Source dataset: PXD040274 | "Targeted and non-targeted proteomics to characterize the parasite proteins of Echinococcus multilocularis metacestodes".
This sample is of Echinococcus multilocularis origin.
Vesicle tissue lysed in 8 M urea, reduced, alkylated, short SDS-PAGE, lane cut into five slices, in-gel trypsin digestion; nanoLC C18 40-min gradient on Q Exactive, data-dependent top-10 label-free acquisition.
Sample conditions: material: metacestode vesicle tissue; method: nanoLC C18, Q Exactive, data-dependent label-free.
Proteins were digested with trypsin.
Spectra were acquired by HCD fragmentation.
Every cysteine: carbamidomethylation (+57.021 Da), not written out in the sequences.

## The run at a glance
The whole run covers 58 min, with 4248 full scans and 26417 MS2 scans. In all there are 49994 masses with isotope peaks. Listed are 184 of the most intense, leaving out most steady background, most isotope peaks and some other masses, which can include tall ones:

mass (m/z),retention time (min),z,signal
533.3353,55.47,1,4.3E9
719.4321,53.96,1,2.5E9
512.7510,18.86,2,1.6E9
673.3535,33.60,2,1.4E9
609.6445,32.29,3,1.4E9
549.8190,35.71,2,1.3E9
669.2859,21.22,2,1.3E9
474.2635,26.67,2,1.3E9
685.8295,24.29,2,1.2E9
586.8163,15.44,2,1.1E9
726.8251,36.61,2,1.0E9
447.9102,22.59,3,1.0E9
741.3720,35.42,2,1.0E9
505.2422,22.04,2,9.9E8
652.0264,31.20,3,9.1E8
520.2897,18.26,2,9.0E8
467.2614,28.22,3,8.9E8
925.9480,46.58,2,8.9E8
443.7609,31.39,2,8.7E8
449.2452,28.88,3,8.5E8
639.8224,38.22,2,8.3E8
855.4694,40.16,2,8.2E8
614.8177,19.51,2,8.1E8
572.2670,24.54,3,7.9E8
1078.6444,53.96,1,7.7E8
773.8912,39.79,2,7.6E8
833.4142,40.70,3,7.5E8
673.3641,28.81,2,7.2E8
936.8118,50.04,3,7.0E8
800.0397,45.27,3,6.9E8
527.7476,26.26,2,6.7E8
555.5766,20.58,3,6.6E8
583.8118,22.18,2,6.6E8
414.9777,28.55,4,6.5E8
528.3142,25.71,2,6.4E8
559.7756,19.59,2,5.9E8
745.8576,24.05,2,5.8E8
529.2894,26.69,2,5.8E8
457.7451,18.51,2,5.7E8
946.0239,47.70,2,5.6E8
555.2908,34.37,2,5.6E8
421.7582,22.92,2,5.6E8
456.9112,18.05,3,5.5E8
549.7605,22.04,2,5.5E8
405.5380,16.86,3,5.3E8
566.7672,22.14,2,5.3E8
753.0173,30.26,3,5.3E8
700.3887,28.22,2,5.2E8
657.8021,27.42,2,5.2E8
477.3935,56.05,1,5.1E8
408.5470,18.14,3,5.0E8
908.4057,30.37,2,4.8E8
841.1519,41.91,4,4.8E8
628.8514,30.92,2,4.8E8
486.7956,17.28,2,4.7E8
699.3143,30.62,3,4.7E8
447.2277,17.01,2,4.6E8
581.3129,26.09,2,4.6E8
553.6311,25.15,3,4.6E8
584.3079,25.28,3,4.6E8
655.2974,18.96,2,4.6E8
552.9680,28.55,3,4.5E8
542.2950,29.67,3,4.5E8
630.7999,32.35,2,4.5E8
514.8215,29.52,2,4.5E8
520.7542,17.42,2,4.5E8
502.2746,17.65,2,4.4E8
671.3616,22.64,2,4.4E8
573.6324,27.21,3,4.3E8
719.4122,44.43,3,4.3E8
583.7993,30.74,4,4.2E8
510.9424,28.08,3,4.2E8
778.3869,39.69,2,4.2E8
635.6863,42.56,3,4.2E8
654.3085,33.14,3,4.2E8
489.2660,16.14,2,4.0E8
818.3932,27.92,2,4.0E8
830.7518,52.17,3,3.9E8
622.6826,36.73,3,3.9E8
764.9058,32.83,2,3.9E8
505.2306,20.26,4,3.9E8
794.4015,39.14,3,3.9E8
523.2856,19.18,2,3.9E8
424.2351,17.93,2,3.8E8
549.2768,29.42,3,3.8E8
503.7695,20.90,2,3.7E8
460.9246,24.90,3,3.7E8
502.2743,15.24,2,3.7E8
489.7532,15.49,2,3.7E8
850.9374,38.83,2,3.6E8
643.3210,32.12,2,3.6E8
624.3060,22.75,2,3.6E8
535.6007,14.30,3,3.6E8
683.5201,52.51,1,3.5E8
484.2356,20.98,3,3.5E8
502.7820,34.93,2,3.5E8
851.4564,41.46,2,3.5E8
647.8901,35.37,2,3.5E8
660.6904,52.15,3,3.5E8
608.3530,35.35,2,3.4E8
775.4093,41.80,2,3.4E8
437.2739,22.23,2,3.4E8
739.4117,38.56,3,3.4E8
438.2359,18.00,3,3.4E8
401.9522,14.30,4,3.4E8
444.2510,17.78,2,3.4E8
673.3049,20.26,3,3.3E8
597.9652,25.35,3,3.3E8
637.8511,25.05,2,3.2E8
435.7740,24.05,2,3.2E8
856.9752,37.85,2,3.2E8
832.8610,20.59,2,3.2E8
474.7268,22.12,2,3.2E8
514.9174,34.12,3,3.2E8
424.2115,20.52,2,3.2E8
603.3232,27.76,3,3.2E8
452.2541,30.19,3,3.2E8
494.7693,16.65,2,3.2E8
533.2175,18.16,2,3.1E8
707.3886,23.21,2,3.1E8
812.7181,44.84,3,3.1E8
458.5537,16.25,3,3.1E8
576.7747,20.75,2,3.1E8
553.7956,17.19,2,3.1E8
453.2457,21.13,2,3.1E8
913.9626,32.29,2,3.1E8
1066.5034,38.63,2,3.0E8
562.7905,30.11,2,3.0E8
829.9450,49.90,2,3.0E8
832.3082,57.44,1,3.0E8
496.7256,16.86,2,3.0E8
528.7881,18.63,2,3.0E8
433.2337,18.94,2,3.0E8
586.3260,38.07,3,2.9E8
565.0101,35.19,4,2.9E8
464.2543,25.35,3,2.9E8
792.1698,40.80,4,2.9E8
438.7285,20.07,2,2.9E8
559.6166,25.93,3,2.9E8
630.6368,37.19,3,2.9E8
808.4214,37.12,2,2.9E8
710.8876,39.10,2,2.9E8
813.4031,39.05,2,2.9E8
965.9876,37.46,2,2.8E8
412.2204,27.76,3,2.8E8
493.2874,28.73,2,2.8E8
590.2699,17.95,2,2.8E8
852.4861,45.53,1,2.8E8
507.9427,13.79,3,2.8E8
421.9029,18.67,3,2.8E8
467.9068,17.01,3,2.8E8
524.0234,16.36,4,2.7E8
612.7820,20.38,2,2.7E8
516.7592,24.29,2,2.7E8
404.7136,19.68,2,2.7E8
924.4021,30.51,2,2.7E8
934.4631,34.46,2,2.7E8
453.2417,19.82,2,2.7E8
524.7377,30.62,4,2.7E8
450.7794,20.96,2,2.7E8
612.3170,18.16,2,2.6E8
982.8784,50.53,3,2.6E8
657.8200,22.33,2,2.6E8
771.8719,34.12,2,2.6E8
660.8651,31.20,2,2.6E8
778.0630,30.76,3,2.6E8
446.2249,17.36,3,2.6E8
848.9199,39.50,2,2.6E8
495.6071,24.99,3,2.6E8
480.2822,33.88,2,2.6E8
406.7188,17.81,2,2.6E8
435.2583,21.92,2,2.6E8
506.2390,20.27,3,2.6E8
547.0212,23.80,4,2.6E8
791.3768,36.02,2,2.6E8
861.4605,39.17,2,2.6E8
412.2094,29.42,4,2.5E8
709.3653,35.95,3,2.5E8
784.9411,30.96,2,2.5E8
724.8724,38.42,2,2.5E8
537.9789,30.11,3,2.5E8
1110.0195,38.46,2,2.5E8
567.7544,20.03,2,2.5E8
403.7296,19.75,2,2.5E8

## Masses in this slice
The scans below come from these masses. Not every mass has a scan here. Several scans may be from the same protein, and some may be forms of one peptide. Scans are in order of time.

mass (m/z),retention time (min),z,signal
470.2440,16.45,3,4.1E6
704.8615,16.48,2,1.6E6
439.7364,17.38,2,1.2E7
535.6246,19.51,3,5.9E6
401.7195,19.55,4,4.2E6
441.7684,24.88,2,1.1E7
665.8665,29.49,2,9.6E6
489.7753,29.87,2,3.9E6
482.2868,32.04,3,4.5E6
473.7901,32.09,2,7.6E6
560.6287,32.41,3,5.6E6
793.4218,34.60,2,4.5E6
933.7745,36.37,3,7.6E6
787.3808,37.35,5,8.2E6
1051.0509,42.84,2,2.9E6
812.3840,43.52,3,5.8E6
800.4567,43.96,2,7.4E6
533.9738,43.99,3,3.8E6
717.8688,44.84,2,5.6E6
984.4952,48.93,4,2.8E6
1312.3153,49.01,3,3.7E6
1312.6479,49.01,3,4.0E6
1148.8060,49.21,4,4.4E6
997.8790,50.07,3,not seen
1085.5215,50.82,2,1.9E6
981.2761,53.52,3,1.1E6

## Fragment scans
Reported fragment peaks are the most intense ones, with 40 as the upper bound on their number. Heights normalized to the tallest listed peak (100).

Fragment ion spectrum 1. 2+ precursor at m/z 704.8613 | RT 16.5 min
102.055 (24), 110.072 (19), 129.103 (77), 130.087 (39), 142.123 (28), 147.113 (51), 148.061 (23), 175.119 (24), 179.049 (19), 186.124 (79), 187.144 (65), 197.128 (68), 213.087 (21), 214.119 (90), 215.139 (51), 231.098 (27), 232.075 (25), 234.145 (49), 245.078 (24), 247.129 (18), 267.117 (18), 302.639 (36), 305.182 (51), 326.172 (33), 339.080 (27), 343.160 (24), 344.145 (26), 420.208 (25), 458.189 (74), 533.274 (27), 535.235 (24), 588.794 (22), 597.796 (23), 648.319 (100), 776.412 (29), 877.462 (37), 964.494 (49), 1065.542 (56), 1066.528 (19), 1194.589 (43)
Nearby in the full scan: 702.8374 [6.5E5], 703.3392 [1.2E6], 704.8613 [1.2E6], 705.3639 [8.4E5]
Assignment: LTETSTKLDDASK - 99%
Peak assignments: 102.055 is imm. E | 129.103 is y_1-H2O+ | 130.087 is y_1-NH3+ | 147.113 is y_1+ | 187.144 is a_2+ | 197.128 is b_2-H2O+ | 213.087 is int. TE-H2O | 215.139 is b_2+ | 231.098 is int. TE | 234.145 is y_2+ | 305.182 is y_3+ | 326.172 is b_3-H2O+ | 344.145 is int. LDD | 420.208 is y_4+ | 533.274 is y_10++ | 535.235 is y_5+ | 588.794 is y_11-H2O++ | 597.796 is y_11++ | 648.319 is y_6+ | 776.412 is y_7+ | 877.462 is y_8+ | 964.494 is y_9+ | 1065.542 is y_10+ | 1194.589 is y_11+

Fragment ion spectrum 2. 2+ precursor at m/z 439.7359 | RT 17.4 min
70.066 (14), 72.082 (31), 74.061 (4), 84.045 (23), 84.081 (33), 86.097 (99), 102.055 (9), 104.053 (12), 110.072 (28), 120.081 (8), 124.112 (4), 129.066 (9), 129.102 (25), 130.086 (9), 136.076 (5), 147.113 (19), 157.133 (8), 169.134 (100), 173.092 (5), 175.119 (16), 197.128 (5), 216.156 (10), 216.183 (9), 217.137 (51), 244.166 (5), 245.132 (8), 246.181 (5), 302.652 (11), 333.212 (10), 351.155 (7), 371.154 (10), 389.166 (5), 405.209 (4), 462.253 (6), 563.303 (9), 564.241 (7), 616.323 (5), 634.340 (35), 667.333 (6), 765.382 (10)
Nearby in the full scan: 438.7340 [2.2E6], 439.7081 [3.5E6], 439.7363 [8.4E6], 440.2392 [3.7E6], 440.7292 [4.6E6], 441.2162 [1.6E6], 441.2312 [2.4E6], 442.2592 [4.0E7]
Assignment: LMATESVK - 99%
Peak assignments: 72.082 is imm. V | 74.061 is imm. T | 84.045 is imm. E-H2O | 84.081 is imm. K-NH3 | 86.097 is imm. L/I | 102.055 is imm. E | 104.053 is imm. M | 129.102 is y_1-H2O+ | 130.086 is y_1-NH3+ | 147.113 is y_1+ | 173.092 is int. AT | 217.137 is a_2+ | 245.132 is b_2+ | 246.181 is y_2+ | 333.212 is y_3+ | 389.166 is int. ATES | 462.253 is y_4+ | 563.303 is y_5+ | 634.340 is y_6+ | 765.382 is y_7+

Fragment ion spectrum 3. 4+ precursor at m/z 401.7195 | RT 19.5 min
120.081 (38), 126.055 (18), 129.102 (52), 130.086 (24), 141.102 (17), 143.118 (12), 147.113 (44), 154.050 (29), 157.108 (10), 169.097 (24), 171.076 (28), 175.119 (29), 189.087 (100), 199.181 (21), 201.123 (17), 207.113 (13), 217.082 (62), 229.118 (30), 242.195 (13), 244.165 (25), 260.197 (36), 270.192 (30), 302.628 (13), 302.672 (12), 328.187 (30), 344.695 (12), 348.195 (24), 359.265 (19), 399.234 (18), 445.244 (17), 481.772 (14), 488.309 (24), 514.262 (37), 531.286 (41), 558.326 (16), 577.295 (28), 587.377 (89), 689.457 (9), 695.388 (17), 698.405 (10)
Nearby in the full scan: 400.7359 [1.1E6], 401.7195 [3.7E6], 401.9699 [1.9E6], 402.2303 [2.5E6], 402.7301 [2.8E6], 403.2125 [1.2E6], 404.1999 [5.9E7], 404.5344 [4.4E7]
Assignment: RLEDQPAVHISNPK - 99%
Peak assignments: 129.102 is y_1-H2O+ | 130.086 is y_1-NH3+ | 147.113 is y_1+ | 242.195 is a_2+ | 244.165 is y_2+ | 270.192 is b_2+ | 348.195 is y_6++ | 399.234 is b_3+ | 445.244 is y_4+ | 481.772 is y_9++ | 514.262 is b_4+ | 558.326 is y_5+ | 695.388 is y_6+

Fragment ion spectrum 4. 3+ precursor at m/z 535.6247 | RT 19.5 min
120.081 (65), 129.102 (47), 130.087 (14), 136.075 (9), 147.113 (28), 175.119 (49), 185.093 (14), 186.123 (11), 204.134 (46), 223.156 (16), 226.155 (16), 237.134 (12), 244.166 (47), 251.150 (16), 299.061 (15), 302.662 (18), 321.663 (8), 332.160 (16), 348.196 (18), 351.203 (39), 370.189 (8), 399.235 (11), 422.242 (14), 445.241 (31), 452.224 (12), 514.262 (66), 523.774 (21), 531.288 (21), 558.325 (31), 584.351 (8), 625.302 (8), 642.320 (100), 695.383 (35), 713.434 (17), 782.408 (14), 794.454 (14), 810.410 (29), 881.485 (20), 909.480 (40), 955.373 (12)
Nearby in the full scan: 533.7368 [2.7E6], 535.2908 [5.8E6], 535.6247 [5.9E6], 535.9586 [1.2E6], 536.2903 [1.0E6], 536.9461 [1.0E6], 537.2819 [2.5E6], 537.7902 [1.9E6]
Assignment: RLEDQPAVHISNPK with an M+1 precursor - 99%
Peak assignments: 129.102 is y_1-H2O+ | 130.087 is y_1-NH3+ | 147.113 is y_1+ | 223.156 is int. HI-CO | 226.155 is y_2-H2O+ | 237.134 is int. VH | 244.166 is y_2+ | 251.150 is int. HI | 321.663 is b_5++ | 348.196 is y_6++ | 370.189 is b_6++ | 399.235 is b_3+ | 445.241 is y_4+ | 452.224 is int. HISN | 514.262 is b_4+ | 523.774 is b_9++ | 558.325 is y_5+ | 642.320 is b_5+ | 695.383 is y_6+ | 794.454 is y_7+ | 810.410 is b_7+ | 881.485 is a_8+ | 909.480 is b_8+

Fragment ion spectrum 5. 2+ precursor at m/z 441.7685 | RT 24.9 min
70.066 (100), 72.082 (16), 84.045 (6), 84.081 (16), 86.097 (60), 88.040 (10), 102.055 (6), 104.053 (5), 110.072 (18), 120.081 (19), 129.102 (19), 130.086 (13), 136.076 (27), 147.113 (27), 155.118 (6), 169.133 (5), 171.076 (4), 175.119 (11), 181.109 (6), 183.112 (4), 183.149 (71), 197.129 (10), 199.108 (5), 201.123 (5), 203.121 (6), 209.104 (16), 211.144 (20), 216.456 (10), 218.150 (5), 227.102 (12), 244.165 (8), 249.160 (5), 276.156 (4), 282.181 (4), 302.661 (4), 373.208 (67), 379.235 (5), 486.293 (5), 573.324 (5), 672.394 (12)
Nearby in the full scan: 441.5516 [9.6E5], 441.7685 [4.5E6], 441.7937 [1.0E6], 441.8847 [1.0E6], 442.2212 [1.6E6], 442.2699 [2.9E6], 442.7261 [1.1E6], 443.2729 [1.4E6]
Assignment: PIVSIPEK - 99%
Peak assignments: 70.066 is imm. P | 72.082 is imm. V | 84.045 is imm. E-H2O | 84.081 is imm. K-NH3 | 86.097 is imm. L/I | 102.055 is imm. E | 129.102 is y_1-H2O+ | 130.086 is y_1-NH3+ | 147.113 is y_1+ | 183.112 is int. SI-H2O | 183.149 is a_2+ | 199.108 is int. PE-CO | 201.123 is int. SI | 211.144 is b_2+ | 227.102 is int. PE | 276.156 is y_2+ | 373.208 is y_3+ | 379.235 is b_4-H2O+ | 486.293 is y_4+ | 573.324 is y_5+ | 672.394 is y_6+

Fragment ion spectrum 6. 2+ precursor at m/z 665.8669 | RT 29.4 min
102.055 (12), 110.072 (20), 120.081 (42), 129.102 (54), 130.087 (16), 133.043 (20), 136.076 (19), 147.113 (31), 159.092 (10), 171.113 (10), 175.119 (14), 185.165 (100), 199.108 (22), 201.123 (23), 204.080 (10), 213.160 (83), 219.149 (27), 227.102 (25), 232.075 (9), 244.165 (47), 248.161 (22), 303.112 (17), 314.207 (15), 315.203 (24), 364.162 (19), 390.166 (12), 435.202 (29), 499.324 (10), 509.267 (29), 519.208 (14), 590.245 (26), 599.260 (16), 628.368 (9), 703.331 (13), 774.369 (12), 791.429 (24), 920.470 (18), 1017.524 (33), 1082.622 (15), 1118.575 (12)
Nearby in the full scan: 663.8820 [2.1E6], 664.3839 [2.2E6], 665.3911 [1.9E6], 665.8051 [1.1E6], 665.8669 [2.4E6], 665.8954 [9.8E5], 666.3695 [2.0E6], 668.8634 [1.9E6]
Assignment: LVTPEYEAIAPK - 99%
Peak assignments: 102.055 is imm. E | 129.102 is y_1-H2O+ | 130.087 is y_1-NH3+ | 136.076 is imm. Y | 147.113 is y_1+ | 171.113 is int. TP-CO | 185.165 is a_2+ | 199.108 is int. TP | 201.123 is int. VT | 213.160 is b_2+ | 227.102 is int. PE | 244.165 is y_2+ | 314.207 is b_3+ | 315.203 is y_3+ | 390.166 is int. PEY | 499.324 is y_5+ | 509.267 is y_9++ | 519.208 is int. PEYE | 590.245 is int. PEYEA | 628.368 is y_6+ | 703.331 is int. PEYEAI | 791.429 is y_7+ | 920.470 is y_8+ | 1017.524 is y_9+ | 1118.575 is y_10+

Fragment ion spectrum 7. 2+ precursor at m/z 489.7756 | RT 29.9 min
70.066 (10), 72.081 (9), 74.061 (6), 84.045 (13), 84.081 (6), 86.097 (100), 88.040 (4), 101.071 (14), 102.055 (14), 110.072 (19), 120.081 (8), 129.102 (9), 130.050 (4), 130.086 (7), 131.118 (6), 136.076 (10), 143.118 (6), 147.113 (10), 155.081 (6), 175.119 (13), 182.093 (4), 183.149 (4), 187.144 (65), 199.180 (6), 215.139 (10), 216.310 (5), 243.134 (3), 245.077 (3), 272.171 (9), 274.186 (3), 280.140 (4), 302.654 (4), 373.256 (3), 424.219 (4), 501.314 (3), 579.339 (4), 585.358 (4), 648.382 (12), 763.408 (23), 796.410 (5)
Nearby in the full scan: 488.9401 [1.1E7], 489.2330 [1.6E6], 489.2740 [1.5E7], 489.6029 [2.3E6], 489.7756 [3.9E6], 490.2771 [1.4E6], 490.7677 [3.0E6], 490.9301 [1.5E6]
Assignment: TLDFQVVR with an M+1 precursor - 99%
Peak assignments: 72.081 is imm. V | 74.061 is a_1+ | 84.045 is imm. Q-NH3 | 86.097 is imm. L/I | 88.040 is imm. D | 101.071 is imm. Q | 120.081 is imm. F | 175.119 is y_1+ | 187.144 is a_2+ | 215.139 is b_2+ | 274.186 is y_2+ | 373.256 is y_3+ | 501.314 is y_4+ | 648.382 is y_5+ | 763.408 is y_6+

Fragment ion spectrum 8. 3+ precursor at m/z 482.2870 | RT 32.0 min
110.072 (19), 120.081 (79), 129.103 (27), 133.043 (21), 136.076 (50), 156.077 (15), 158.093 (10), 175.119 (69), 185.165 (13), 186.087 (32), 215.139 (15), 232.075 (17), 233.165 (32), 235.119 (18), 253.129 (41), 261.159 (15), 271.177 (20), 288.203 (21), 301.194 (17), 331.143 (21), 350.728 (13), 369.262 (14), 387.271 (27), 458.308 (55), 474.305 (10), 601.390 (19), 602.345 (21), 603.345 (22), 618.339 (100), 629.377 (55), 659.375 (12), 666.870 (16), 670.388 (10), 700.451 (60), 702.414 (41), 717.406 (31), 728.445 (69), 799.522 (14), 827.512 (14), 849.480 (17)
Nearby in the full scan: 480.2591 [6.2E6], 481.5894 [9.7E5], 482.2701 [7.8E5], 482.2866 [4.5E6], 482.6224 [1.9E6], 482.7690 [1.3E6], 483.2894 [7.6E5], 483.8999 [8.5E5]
Assignment: LVRPYVVCAVLR - 99%
Peak assignments: 133.043 is imm. C(cam) | 136.076 is imm. Y | 158.093 is y_1-NH3+ | 175.119 is y_1+ | 185.165 is a_2+ | 232.075 is int. CA | 271.177 is y_2-NH3+ | 288.203 is y_2+ | 331.143 is int. VCA | 369.262 is b_3+ | 387.271 is y_3+ | 458.308 is y_4+ | 618.339 is y_5+ | 629.377 is b_5+ | 700.451 is a_6+ | 717.406 is y_6+ | 728.445 is b_6+ | 799.522 is a_7+ | 827.512 is b_7+

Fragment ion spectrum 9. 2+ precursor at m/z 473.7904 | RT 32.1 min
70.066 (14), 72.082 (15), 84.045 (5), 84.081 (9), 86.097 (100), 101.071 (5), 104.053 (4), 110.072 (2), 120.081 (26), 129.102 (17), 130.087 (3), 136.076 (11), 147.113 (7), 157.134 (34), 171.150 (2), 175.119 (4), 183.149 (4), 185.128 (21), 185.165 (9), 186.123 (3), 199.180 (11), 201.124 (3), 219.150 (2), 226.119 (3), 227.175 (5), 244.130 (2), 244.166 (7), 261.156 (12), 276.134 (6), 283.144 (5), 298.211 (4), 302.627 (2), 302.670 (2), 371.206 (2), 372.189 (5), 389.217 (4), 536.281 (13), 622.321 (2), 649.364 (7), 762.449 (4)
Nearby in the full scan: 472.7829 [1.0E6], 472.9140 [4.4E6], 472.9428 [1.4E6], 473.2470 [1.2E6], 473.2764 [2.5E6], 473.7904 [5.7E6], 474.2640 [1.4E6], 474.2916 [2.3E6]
Assignment: ALLIFQNK - 99%
Peak assignments: 84.045 is imm. Q-NH3 | 84.081 is imm. K-NH3 | 86.097 is imm. L/I | 101.071 is imm. Q | 120.081 is imm. F | 129.102 is y_1-H2O+ | 130.087 is y_1-NH3+ | 147.113 is y_1+ | 157.134 is a_2+ | 185.128 is b_2+ | 199.180 is int. LL-CO | 227.175 is int. LL | 244.130 is y_2-NH3+ | 261.156 is y_2+ | 276.134 is int. FQ | 298.211 is b_3+ | 371.206 is y_3-H2O+ | 372.189 is y_3-NH3+ | 389.217 is y_3+ | 536.281 is y_4+ | 649.364 is y_5+ | 762.449 is y_6+

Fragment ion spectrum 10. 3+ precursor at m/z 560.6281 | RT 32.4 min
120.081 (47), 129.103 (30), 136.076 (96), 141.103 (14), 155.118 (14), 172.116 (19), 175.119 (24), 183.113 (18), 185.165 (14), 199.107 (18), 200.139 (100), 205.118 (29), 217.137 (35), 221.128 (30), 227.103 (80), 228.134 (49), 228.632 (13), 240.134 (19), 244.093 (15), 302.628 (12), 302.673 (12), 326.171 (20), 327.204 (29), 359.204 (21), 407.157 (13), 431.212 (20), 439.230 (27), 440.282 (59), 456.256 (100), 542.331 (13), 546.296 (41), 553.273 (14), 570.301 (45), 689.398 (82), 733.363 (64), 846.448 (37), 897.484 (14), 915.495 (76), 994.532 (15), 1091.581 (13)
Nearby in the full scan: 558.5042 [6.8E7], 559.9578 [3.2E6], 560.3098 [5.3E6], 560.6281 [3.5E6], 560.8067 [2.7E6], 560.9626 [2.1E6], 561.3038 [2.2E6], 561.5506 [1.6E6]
Assignment: GTVLSMPPIINGEHSK - 60%; other - 40%
Peak assignments: 129.103 is y_1-H2O+ | 240.134 is b_3-H2O+ | 546.296 is y_10++ | 897.484 is y_8+ | 994.532 is y_9+ | 1091.581 is y_10+
Further peaks fit a co-eluting peptide: NIVYDQVLYNPPSR [z=3] - 175.119 is y_1+ | 228.134 is b_2+ | 327.204 is b_3+ | 359.204 is y_3+ | 456.256 is y_4+ | 570.301 is y_5+ | 733.363 is y_6+ | 846.448 is y_7+

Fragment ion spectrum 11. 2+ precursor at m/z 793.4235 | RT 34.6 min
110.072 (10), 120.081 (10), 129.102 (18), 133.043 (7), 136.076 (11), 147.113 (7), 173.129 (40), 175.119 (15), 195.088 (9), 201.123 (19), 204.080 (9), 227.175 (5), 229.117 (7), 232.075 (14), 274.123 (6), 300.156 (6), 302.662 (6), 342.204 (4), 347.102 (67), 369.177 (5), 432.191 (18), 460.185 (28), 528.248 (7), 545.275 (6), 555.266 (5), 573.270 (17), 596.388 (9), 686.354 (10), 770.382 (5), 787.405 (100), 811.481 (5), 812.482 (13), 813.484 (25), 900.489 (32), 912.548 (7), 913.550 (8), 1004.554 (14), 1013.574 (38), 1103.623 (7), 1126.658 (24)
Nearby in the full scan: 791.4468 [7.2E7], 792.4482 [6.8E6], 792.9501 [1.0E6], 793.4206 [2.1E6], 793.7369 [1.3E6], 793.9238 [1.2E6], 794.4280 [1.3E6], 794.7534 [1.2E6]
Assignment: CADIILLPSGQSVGR - 99%
Peak assignments: 133.043 is a_1+ | 175.119 is y_1+ | 201.123 is int. DI-CO | 204.080 is a_2+ | 227.175 is int. II | 229.117 is int. DI | 232.075 is b_2+ | 300.156 is int. ADI | 342.204 is int. DII | 347.102 is b_3+ | 432.191 is a_4+ | 460.185 is b_4+ | 545.275 is a_5+ | 573.270 is b_5+ | 686.354 is b_6+ | 770.382 is y_8-NH3+ | 787.405 is y_8+ | 900.489 is y_9+ | 1013.574 is y_10+ | 1126.658 is y_11+

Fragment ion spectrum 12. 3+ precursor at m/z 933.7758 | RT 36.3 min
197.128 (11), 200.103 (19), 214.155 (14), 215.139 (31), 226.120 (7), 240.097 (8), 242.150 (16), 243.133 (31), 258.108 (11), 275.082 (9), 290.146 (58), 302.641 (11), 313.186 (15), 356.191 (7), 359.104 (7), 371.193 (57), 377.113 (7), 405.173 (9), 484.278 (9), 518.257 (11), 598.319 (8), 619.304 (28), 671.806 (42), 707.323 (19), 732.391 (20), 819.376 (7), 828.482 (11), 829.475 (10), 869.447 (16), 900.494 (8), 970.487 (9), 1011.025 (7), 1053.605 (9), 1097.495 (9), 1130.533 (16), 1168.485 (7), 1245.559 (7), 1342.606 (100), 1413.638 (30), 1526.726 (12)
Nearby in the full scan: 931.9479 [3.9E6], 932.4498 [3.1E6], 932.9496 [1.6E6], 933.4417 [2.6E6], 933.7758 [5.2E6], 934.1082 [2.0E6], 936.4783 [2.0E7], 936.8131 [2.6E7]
Assignment: LEQLNCDTVAQLAPDCTHLTLDDR with an M+1 precursor - 99%
Peak assignments: 200.103 is int. AQ | 214.155 is int. QL-CO | 215.139 is a_2+ | 240.097 is int. EQ-H2O | 242.150 is int. QL | 243.133 is b_2+ | 258.108 is int. EQ | 275.082 is int. NC | 290.146 is y_2+ | 313.186 is int. AQL | 356.191 is int. QLN | 359.104 is int. CDT-H2O | 371.193 is b_3+ | 377.113 is int. CDT | 405.173 is y_3+ | 484.278 is b_4+ | 518.257 is y_4+ | 598.319 is b_5+ | 619.304 is y_5+ | 671.806 is y_11++ | 707.323 is y_12++ | 732.391 is y_6+ | 819.376 is y_14-NH3++ | 869.447 is y_7+ | 970.487 is y_8+ | 1130.533 is y_9+ | 1245.559 is y_10+ | 1342.606 is y_11+ | 1413.638 is y_12+ | 1526.726 is y_13+

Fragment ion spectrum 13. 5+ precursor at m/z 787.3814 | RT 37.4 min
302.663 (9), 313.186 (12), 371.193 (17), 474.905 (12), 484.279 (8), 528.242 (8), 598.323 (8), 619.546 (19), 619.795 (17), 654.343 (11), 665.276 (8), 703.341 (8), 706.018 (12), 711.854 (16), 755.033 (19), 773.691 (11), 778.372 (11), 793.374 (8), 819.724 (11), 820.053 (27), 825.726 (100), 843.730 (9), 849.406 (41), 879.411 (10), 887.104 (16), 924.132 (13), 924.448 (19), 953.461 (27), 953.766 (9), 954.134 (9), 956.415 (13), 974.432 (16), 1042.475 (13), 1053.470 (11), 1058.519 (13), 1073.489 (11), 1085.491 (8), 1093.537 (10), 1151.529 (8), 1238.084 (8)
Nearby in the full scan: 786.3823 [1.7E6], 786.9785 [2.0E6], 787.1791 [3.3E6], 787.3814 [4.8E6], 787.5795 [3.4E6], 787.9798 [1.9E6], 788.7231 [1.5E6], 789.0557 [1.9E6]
Assignment: LEQLNCDTVAQLAPDCTHLTLDDRLNCAFTNRR with an M+2 precursor - 90%
Peak assignments: 313.186 is int. AQL | 371.193 is b_3+ | 474.905 is y_11+++ | 484.279 is b_4+ | 598.323 is b_5+ | 654.343 is y_10++ | 703.341 is y_11-NH3++ | 711.854 is y_11++ | 755.033 is y_18+++ | 793.374 is y_19+++ | 825.726 is y_20+++ | 849.406 is y_21+++ | 887.104 is y_22+++ | 924.448 is y_7+ | 953.461 is y_24+++ | 956.415 is b_8-H2O+ | 974.432 is b_8+ | 1058.519 is y_27+++ | 1073.489 is b_9+ | 1238.084 is y_20++

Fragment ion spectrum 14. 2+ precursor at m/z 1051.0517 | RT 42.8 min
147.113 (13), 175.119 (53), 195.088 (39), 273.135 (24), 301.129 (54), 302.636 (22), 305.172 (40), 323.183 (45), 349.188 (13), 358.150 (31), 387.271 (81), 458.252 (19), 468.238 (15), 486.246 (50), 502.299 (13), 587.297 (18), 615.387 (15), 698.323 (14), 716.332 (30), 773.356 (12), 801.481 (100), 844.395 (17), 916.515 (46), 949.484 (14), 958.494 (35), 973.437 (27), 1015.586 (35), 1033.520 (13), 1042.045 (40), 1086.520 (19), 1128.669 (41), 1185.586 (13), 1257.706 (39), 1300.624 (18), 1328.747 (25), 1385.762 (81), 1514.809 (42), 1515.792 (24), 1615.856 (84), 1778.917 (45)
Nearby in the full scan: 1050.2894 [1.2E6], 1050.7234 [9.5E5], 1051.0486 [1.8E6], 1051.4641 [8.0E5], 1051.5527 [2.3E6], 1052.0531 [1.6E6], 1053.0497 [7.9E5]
Assignment: VEEIFPQ[Deamidated]GNASAELAKQIR - 30%; other - 70%
Peak assignments: 175.119 is y_1+ | 615.387 is y_5+ | 844.395 is b_7+ | 1015.586 is y_9+ | 1042.045 is precursor-H2O++ | 1086.520 is b_10+ | 1257.706 is y_12+

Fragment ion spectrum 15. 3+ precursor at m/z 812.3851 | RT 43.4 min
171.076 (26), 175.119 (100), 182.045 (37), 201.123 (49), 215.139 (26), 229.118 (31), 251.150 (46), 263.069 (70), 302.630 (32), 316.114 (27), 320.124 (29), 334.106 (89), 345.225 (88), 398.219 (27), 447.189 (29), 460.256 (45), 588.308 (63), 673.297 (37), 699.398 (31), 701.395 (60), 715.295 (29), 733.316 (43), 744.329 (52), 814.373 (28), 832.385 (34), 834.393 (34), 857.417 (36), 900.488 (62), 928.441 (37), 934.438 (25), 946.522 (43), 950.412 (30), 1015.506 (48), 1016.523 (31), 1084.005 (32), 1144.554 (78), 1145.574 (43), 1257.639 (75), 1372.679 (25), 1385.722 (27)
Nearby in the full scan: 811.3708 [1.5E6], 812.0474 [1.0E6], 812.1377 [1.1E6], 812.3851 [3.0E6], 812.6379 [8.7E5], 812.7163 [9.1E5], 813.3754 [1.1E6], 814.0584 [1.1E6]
Assignment: QDILHPCDIAEDVAIAYGYDR with an M+1 precursor - 90%
Peak assignments: 175.119 is y_1+ | 673.297 is y_5+ | 744.329 is y_6+ | 857.417 is y_7+ | 928.441 is y_8+ | 1144.554 is y_20-H2O++

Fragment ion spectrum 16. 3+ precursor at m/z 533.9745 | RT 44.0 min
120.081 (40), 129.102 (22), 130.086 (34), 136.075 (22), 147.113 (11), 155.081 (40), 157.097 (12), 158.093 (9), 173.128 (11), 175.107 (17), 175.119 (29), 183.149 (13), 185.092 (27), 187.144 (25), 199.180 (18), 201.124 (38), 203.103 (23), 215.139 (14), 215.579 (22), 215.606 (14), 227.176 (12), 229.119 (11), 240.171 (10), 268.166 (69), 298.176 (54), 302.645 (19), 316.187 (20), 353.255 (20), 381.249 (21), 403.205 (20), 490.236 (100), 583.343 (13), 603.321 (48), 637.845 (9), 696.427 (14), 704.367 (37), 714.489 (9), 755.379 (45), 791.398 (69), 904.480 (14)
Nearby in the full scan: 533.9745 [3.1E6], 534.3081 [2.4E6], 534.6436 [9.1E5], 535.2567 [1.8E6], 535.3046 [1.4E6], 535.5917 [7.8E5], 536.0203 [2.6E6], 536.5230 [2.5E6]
Assignment: TTLLPGLLSTLSNNR - 99%
Peak assignments: 155.081 is int. PG | 158.093 is y_1-NH3+ | 173.128 is int. LS-CO | 175.107 is a_2+ | 175.119 is y_1+ | 185.092 is b_2-H2O+ | 187.144 is int. TL-CO | 199.180 is int. LL-CO | 201.124 is int. LS | 203.103 is b_2+ | 215.139 is int. TL | 227.176 is int. LL | 268.166 is int. LPG | 298.176 is b_3-H2O+ | 316.187 is b_3+ | 381.249 is int. LLPG | 403.205 is y_3+ | 490.236 is y_4+ | 583.343 is b_6+ | 603.321 is y_5+ | 696.427 is b_7+ | 704.367 is y_6+ | 791.398 is y_7+ | 904.480 is y_8+

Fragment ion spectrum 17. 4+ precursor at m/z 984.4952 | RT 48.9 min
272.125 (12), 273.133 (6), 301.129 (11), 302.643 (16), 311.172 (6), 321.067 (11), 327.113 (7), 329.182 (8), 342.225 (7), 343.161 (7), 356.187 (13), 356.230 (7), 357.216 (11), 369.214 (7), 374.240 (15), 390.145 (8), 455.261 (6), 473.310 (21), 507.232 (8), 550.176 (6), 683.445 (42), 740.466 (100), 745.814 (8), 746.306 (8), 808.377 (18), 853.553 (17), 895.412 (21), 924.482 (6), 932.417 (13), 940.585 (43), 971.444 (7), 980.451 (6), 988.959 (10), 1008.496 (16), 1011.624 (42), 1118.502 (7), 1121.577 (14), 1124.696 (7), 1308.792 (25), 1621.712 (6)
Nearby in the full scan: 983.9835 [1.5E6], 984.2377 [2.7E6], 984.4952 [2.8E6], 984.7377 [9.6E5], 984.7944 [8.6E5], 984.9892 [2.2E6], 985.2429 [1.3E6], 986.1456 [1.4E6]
Assignment: STTASGEVHTFCETINQLVTQCCPSLASLGPIVQVK with an M+2 precursor - 85%; other - 15%
Peak assignments: 272.125 is b_3-H2O+ | 311.172 is int. TIN-H2O | 321.067 is int. CC | 329.182 is int. TIN | 342.225 is y_6++ | 343.161 is b_4-H2O+ | 356.230 is y_3-H2O+ | 357.216 is y_3-NH3+ | 369.214 is int. PSLA | 374.240 is y_3+ | 390.145 is int. TQC | 455.261 is int. NQLV | 473.310 is y_4+ | 550.176 is int. TQCC | 683.445 is y_6+ | 740.466 is y_7+ | 745.814 is b_14-H2O++ | 853.553 is y_8+ | 932.417 is b_17++ | 940.585 is y_9+ | 971.444 is b_10+ | 980.451 is b_18-NH3++ | 988.959 is b_18++ | 1011.624 is y_10+ | 1118.502 is b_11+ | 1124.696 is y_11+ | 1308.792 is y_13+ | 1621.712 is b_15+

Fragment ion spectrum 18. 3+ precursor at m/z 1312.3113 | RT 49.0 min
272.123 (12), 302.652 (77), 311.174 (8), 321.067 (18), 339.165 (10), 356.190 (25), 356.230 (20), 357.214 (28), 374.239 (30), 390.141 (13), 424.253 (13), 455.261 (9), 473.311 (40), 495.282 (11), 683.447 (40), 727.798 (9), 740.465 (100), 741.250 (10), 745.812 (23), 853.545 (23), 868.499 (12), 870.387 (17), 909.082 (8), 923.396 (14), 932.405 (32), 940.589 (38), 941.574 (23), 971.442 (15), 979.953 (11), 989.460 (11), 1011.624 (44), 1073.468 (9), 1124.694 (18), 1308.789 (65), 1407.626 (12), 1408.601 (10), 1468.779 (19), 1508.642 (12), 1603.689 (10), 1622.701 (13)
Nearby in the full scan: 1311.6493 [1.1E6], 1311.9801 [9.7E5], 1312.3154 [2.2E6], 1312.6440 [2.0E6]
Assignment: STTASGEVHTFCETINQLVTQCCPSLASLGPIVQVK with an M+2 precursor - 80%; other - 20%
Peak assignments: 272.123 is b_3-H2O+ | 321.067 is int. CC | 356.190 is int. INQ | 356.230 is y_3-H2O+ | 357.214 is y_3-NH3+ | 374.239 is y_3+ | 390.141 is int. TQC | 455.261 is int. NQLV | 473.311 is y_4+ | 683.447 is y_6+ | 740.465 is y_7+ | 745.812 is b_14-H2O++ | 853.545 is y_8+ | 870.387 is b_9+ | 923.396 is b_17-H2O++ | 932.405 is b_17++ | 940.589 is y_9+ | 971.442 is b_10+ | 979.953 is b_18-H2O++ | 1011.624 is y_10+ | 1124.694 is y_11+ | 1308.789 is y_13+ | 1508.642 is b_14+ | 1603.689 is b_15-H2O+

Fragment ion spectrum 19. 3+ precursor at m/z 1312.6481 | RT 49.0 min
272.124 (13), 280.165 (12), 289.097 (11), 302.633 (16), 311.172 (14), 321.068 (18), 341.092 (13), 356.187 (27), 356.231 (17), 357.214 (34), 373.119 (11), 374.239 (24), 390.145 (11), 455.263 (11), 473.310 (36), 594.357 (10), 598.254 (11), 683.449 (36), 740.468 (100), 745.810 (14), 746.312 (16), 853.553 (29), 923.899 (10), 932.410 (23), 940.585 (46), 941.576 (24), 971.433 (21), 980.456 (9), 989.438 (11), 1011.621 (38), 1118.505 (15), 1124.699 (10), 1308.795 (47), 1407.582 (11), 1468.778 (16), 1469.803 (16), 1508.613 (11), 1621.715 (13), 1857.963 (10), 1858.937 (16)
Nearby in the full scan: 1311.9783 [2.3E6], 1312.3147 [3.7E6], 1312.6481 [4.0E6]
Assignment: STTASGEVHTFCETINQLVTQCCPSLASLGPIVQVK with an M+3 precursor - 85%; other - 15%
Peak assignments: 272.124 is b_3-H2O+ | 289.097 is int. QC | 321.068 is int. CC | 356.231 is y_3-H2O+ | 357.214 is y_3-NH3+ | 374.239 is y_3+ | 390.145 is int. TQC | 455.263 is int. NQLV | 473.310 is y_4+ | 683.449 is y_6+ | 740.468 is y_7+ | 745.810 is b_14-H2O++ | 746.312 is b_14-H2O++ isotope | 853.553 is y_8+ | 923.899 is b_17-NH3++ | 932.410 is b_17++ | 940.585 is y_9+ | 971.433 is b_10+ | 980.456 is b_18-NH3++ | 1011.621 is y_10+ | 1118.505 is b_11+ | 1124.699 is y_11+ | 1308.795 is y_13+ | 1407.582 is b_13+ | 1508.613 is b_14+ | 1621.715 is b_15+ | 1857.963 is y_17+

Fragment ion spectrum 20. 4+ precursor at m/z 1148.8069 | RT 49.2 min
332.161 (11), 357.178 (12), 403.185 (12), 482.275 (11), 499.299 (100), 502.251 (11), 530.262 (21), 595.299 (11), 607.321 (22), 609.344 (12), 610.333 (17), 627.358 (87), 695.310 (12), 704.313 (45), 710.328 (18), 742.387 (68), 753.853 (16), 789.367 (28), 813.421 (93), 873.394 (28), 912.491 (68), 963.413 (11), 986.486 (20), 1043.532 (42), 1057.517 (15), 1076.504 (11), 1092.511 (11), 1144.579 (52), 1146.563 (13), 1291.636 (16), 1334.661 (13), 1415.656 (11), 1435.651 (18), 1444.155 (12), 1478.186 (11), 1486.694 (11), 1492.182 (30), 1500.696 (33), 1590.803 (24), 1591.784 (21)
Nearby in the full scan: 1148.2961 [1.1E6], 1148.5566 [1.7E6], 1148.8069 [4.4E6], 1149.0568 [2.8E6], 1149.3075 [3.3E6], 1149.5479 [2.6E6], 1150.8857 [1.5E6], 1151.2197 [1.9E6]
Assignment: QDILHPCDIAEDVAIAYGYDRVEENLPTTFTMVADQPLNR with an M+2 precursor - 90%
Peak assignments: 332.161 is int. TMV | 357.178 is b_3+ | 482.275 is y_4-NH3+ | 499.299 is y_4+ | 607.321 is b_5+ | 610.333 is y_5-NH3+ | 627.358 is y_5+ | 695.310 is b_12-H2O++ | 704.313 is b_12++ | 742.387 is y_6+ | 753.853 is b_13++ | 789.367 is b_14++ | 813.421 is y_7+ | 912.491 is y_8+ | 1043.532 is y_9+ | 1092.511 is b_9+ | 1144.579 is y_10+ | 1291.636 is y_11+ | 1435.651 is b_25-NH3++ | 1444.155 is b_25++ | 1492.182 is b_26-NH3++ | 1500.696 is b_26++ | 1590.803 is y_14+

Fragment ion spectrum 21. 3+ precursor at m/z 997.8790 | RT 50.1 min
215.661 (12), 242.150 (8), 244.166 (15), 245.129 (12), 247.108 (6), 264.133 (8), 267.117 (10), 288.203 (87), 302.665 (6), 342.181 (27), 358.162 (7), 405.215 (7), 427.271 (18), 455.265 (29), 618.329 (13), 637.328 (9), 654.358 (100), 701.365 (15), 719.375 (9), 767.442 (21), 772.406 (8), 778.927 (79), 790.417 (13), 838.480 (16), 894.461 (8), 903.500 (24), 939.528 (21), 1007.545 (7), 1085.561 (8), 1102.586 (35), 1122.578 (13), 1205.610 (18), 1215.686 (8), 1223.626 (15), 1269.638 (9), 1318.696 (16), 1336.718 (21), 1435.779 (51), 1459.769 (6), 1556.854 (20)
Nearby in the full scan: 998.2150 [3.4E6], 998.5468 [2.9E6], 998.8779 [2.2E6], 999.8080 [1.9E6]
Assignment: SLVAIGTHDLDTLVPPFIYTALPPGDIR - 99%
Peak assignments: 242.150 is int. AIG | 245.129 is int. PF | 288.203 is y_2+ | 342.181 is int. PPF | 455.265 is int. PPFI | 618.329 is int. PPFIY | 637.328 is y_6-NH3+ | 654.358 is y_6+ | 719.375 is int. PPFIYT | 767.442 is y_7+ | 778.927 is y_14++ | 838.480 is y_8+ | 894.461 is b_9+ | 939.528 is y_9+ | 1007.545 is b_10+ | 1085.561 is y_10-NH3+ | 1102.586 is y_10+ | 1122.578 is b_11+ | 1205.610 is b_12-H2O+ | 1215.686 is y_11+ | 1223.626 is b_12+ | 1318.696 is b_13-H2O+ | 1336.718 is b_13+ | 1435.779 is b_14+ | 1556.854 is y_14+

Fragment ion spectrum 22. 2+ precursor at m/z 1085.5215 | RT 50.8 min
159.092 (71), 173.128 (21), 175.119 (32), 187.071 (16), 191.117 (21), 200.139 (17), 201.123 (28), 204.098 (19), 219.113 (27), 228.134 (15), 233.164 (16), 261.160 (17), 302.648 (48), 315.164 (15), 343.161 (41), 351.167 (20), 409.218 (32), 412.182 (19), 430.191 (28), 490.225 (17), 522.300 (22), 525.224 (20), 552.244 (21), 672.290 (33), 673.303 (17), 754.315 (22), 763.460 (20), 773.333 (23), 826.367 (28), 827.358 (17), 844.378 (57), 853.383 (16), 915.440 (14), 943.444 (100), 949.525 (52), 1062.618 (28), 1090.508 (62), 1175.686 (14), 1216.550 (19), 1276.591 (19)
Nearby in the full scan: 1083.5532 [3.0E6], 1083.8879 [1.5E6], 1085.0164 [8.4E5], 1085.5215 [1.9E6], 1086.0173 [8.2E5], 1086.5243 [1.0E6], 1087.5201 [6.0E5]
Assignment: NLCHFTAVFWSLGGDLFAN with an M+1 precursor - 99%
Peak assignments: 159.092 is imm. W | 173.128 is int. SL-CO | 187.071 is y_2-NH3+ | 191.117 is int. FA-CO | 200.139 is a_2+ | 201.123 is int. SL | 204.098 is y_2+ | 219.113 is int. FA | 228.134 is b_2+ | 233.164 is int. LF-CO | 261.160 is int. LF | 315.164 is int. SLGG | 343.161 is int. LGGD | 351.167 is y_3+ | 525.224 is b_4+ | 672.290 is b_5+ | 673.303 is b_11-H2O++ | 773.333 is b_6+ | 826.367 is b_7-H2O+ | 827.358 is b_7-NH3+ | 844.378 is b_7+ | 853.383 is b_15++ | 943.444 is b_8+ | 1090.508 is b_9+ | 1276.591 is b_10+

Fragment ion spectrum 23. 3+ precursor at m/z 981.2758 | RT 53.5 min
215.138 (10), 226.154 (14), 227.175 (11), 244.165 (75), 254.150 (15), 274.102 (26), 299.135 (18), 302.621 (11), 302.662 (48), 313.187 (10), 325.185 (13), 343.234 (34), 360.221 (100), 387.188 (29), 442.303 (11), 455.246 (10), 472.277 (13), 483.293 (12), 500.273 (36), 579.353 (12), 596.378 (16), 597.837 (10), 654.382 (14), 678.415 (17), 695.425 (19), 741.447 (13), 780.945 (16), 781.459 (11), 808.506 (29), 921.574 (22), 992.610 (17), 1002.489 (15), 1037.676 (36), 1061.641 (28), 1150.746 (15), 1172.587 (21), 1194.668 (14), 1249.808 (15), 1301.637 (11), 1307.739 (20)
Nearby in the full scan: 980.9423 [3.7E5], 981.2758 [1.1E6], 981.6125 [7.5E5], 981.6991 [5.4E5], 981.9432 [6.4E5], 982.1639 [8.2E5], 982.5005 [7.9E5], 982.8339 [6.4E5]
Assignment: SGELLPNLKELILASIVLGNVVLLVVPK with an M+1 precursor - 90%
Peak assignments: 226.154 is y_2-H2O+ | 227.175 is int. LL | 244.165 is y_2+ | 274.102 is b_3+ | 313.187 is int. NVV | 325.185 is int. LPN | 343.234 is y_3+ | 387.188 is b_4+ | 442.303 is y_4+ | 472.277 is a_5+ | 500.273 is b_5+ | 597.837 is b_11++ | 654.382 is b_12++ | 780.945 is b_15-H2O++ | 781.459 is b_15-NH3++ | 1037.676 is y_10+ | 1150.746 is y_11+ | 1194.668 is b_11+ | 1249.808 is y_12+ | 1307.739 is b_12+

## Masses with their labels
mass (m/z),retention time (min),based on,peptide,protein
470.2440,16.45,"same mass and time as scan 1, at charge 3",LTETSTKLDDASK,Tropomyosin (Q95PU1)
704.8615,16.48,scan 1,LTETSTKLDDASK,Tropomyosin (Q95PU1)
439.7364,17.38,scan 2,LMATESVK,Phenylalanine--tRNA ligase beta subunit (A0A068Y3E8)
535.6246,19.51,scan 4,RLEDQPAVHISNPK with an M+1 precursor,Phenylalanine--tRNA ligase beta subunit (A0A068Y3E8)
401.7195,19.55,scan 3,RLEDQPAVHISNPK,Phenylalanine--tRNA ligase beta subunit (A0A068Y3E8)
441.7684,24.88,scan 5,PIVSIPEK,Phenylalanine--tRNA ligase beta subunit (A0A068Y3E8)
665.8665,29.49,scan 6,LVTPEYEAIAPK,Phenylalanine--tRNA ligase beta subunit (A0A068Y3E8)
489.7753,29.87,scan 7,TLDFQVVR with an M+1 precursor,Phenylalanine--tRNA ligase beta subunit (A0A068Y3E8)
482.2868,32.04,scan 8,LVRPYVVCAVLR,Phenylalanine--tRNA ligase beta subunit (A0A068Y3E8)
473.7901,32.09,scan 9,ALLIFQNK,Phenylalanine--tRNA ligase beta subunit (A0A068Y3E8)
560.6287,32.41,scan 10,GTVLSMPPIINGEHSK (uncertain),"Phenylalanine--tRNA ligase beta subunit (A0A068Y3E8), if the peptide is right"
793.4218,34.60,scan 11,CADIILLPSGQSVGR,Phenylalanine--tRNA ligase beta subunit (A0A068Y3E8)
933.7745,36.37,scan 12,LEQLNCDTVAQLAPDCTHLTLDDR with an M+1 precursor,Betaine aldehyde dehydrogenase (A0A068YA49)
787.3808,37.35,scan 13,LEQLNCDTVAQLAPDCTHLTLDDRLNCAFTNRR with an M+2 precursor,Betaine aldehyde dehydrogenase (A0A068YA49)
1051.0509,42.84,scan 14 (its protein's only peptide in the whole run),VEEIFPQ[Deamidated]GNASAELAKQIR (only a guess),"HEAT and Armadillo domain containing protein (A0A068YLE4), if the peptide is right (rests on one peptide)"
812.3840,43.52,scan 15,QDILHPCDIAEDVAIAYGYDR with an M+1 precursor,Phenylalanine--tRNA ligase beta subunit (A0A068Y3E8)
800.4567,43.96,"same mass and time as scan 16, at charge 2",TTLLPGLLSTLSNNR,Phenylalanine--tRNA ligase beta subunit (A0A068Y3E8)
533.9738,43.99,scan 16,TTLLPGLLSTLSNNR,Phenylalanine--tRNA ligase beta subunit (A0A068Y3E8)
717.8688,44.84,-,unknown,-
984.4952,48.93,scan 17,STTASGEVHTFCETINQLVTQCCPSLASLGPIVQVK with an M+2 precursor,Betaine aldehyde dehydrogenase (A0A068YA49)
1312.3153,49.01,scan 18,STTASGEVHTFCETINQLVTQCCPSLASLGPIVQVK with an M+2 precursor (uncertain),"Betaine aldehyde dehydrogenase (A0A068YA49), if the peptide is right"
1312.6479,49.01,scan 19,STTASGEVHTFCETINQLVTQCCPSLASLGPIVQVK with an M+3 precursor,Betaine aldehyde dehydrogenase (A0A068YA49)
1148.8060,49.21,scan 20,QDILHPCDIAEDVAIAYGYDRVEENLPTTFTMVADQPLNR with an M+2 precursor,Phenylalanine--tRNA ligase beta subunit (A0A068Y3E8)
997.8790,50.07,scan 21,SLVAIGTHDLDTLVPPFIYTALPPGDIR,Phenylalanine--tRNA ligase beta subunit (A0A068Y3E8)
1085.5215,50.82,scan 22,NLCHFTAVFWSLGGDLFAN with an M+1 precursor,Betaine aldehyde dehydrogenase (A0A068YA49)
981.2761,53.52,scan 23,SGELLPNLKELILASIVLGNVVLLVVPK with an M+1 precursor,Betaine aldehyde dehydrogenase (A0A068YA49)

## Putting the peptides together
- Scans 2, 3, 4, 5, 6, 7, 8, 9, 11, 15, 16, 20 and 21: 12 peptides of Phenylalanine--tRNA ligase beta subunit (EmuJ_000491900, A0A068Y3E8). These scans cover residues 2-9, 83-102, 107-126, 154-181, 367-406, 441-477 and 563-577 of its 606 residues. Scan 10 may belong here too.
- Scans 12, 13, 17, 19, 22 and 23: 5 peptides of Betaine aldehyde dehydrogenase (EmuJ_000904200, A0A068YA49). These scans cover residues 508-540, 560-623 and 663-681 of its 681 residues. Scan 18 may belong here too.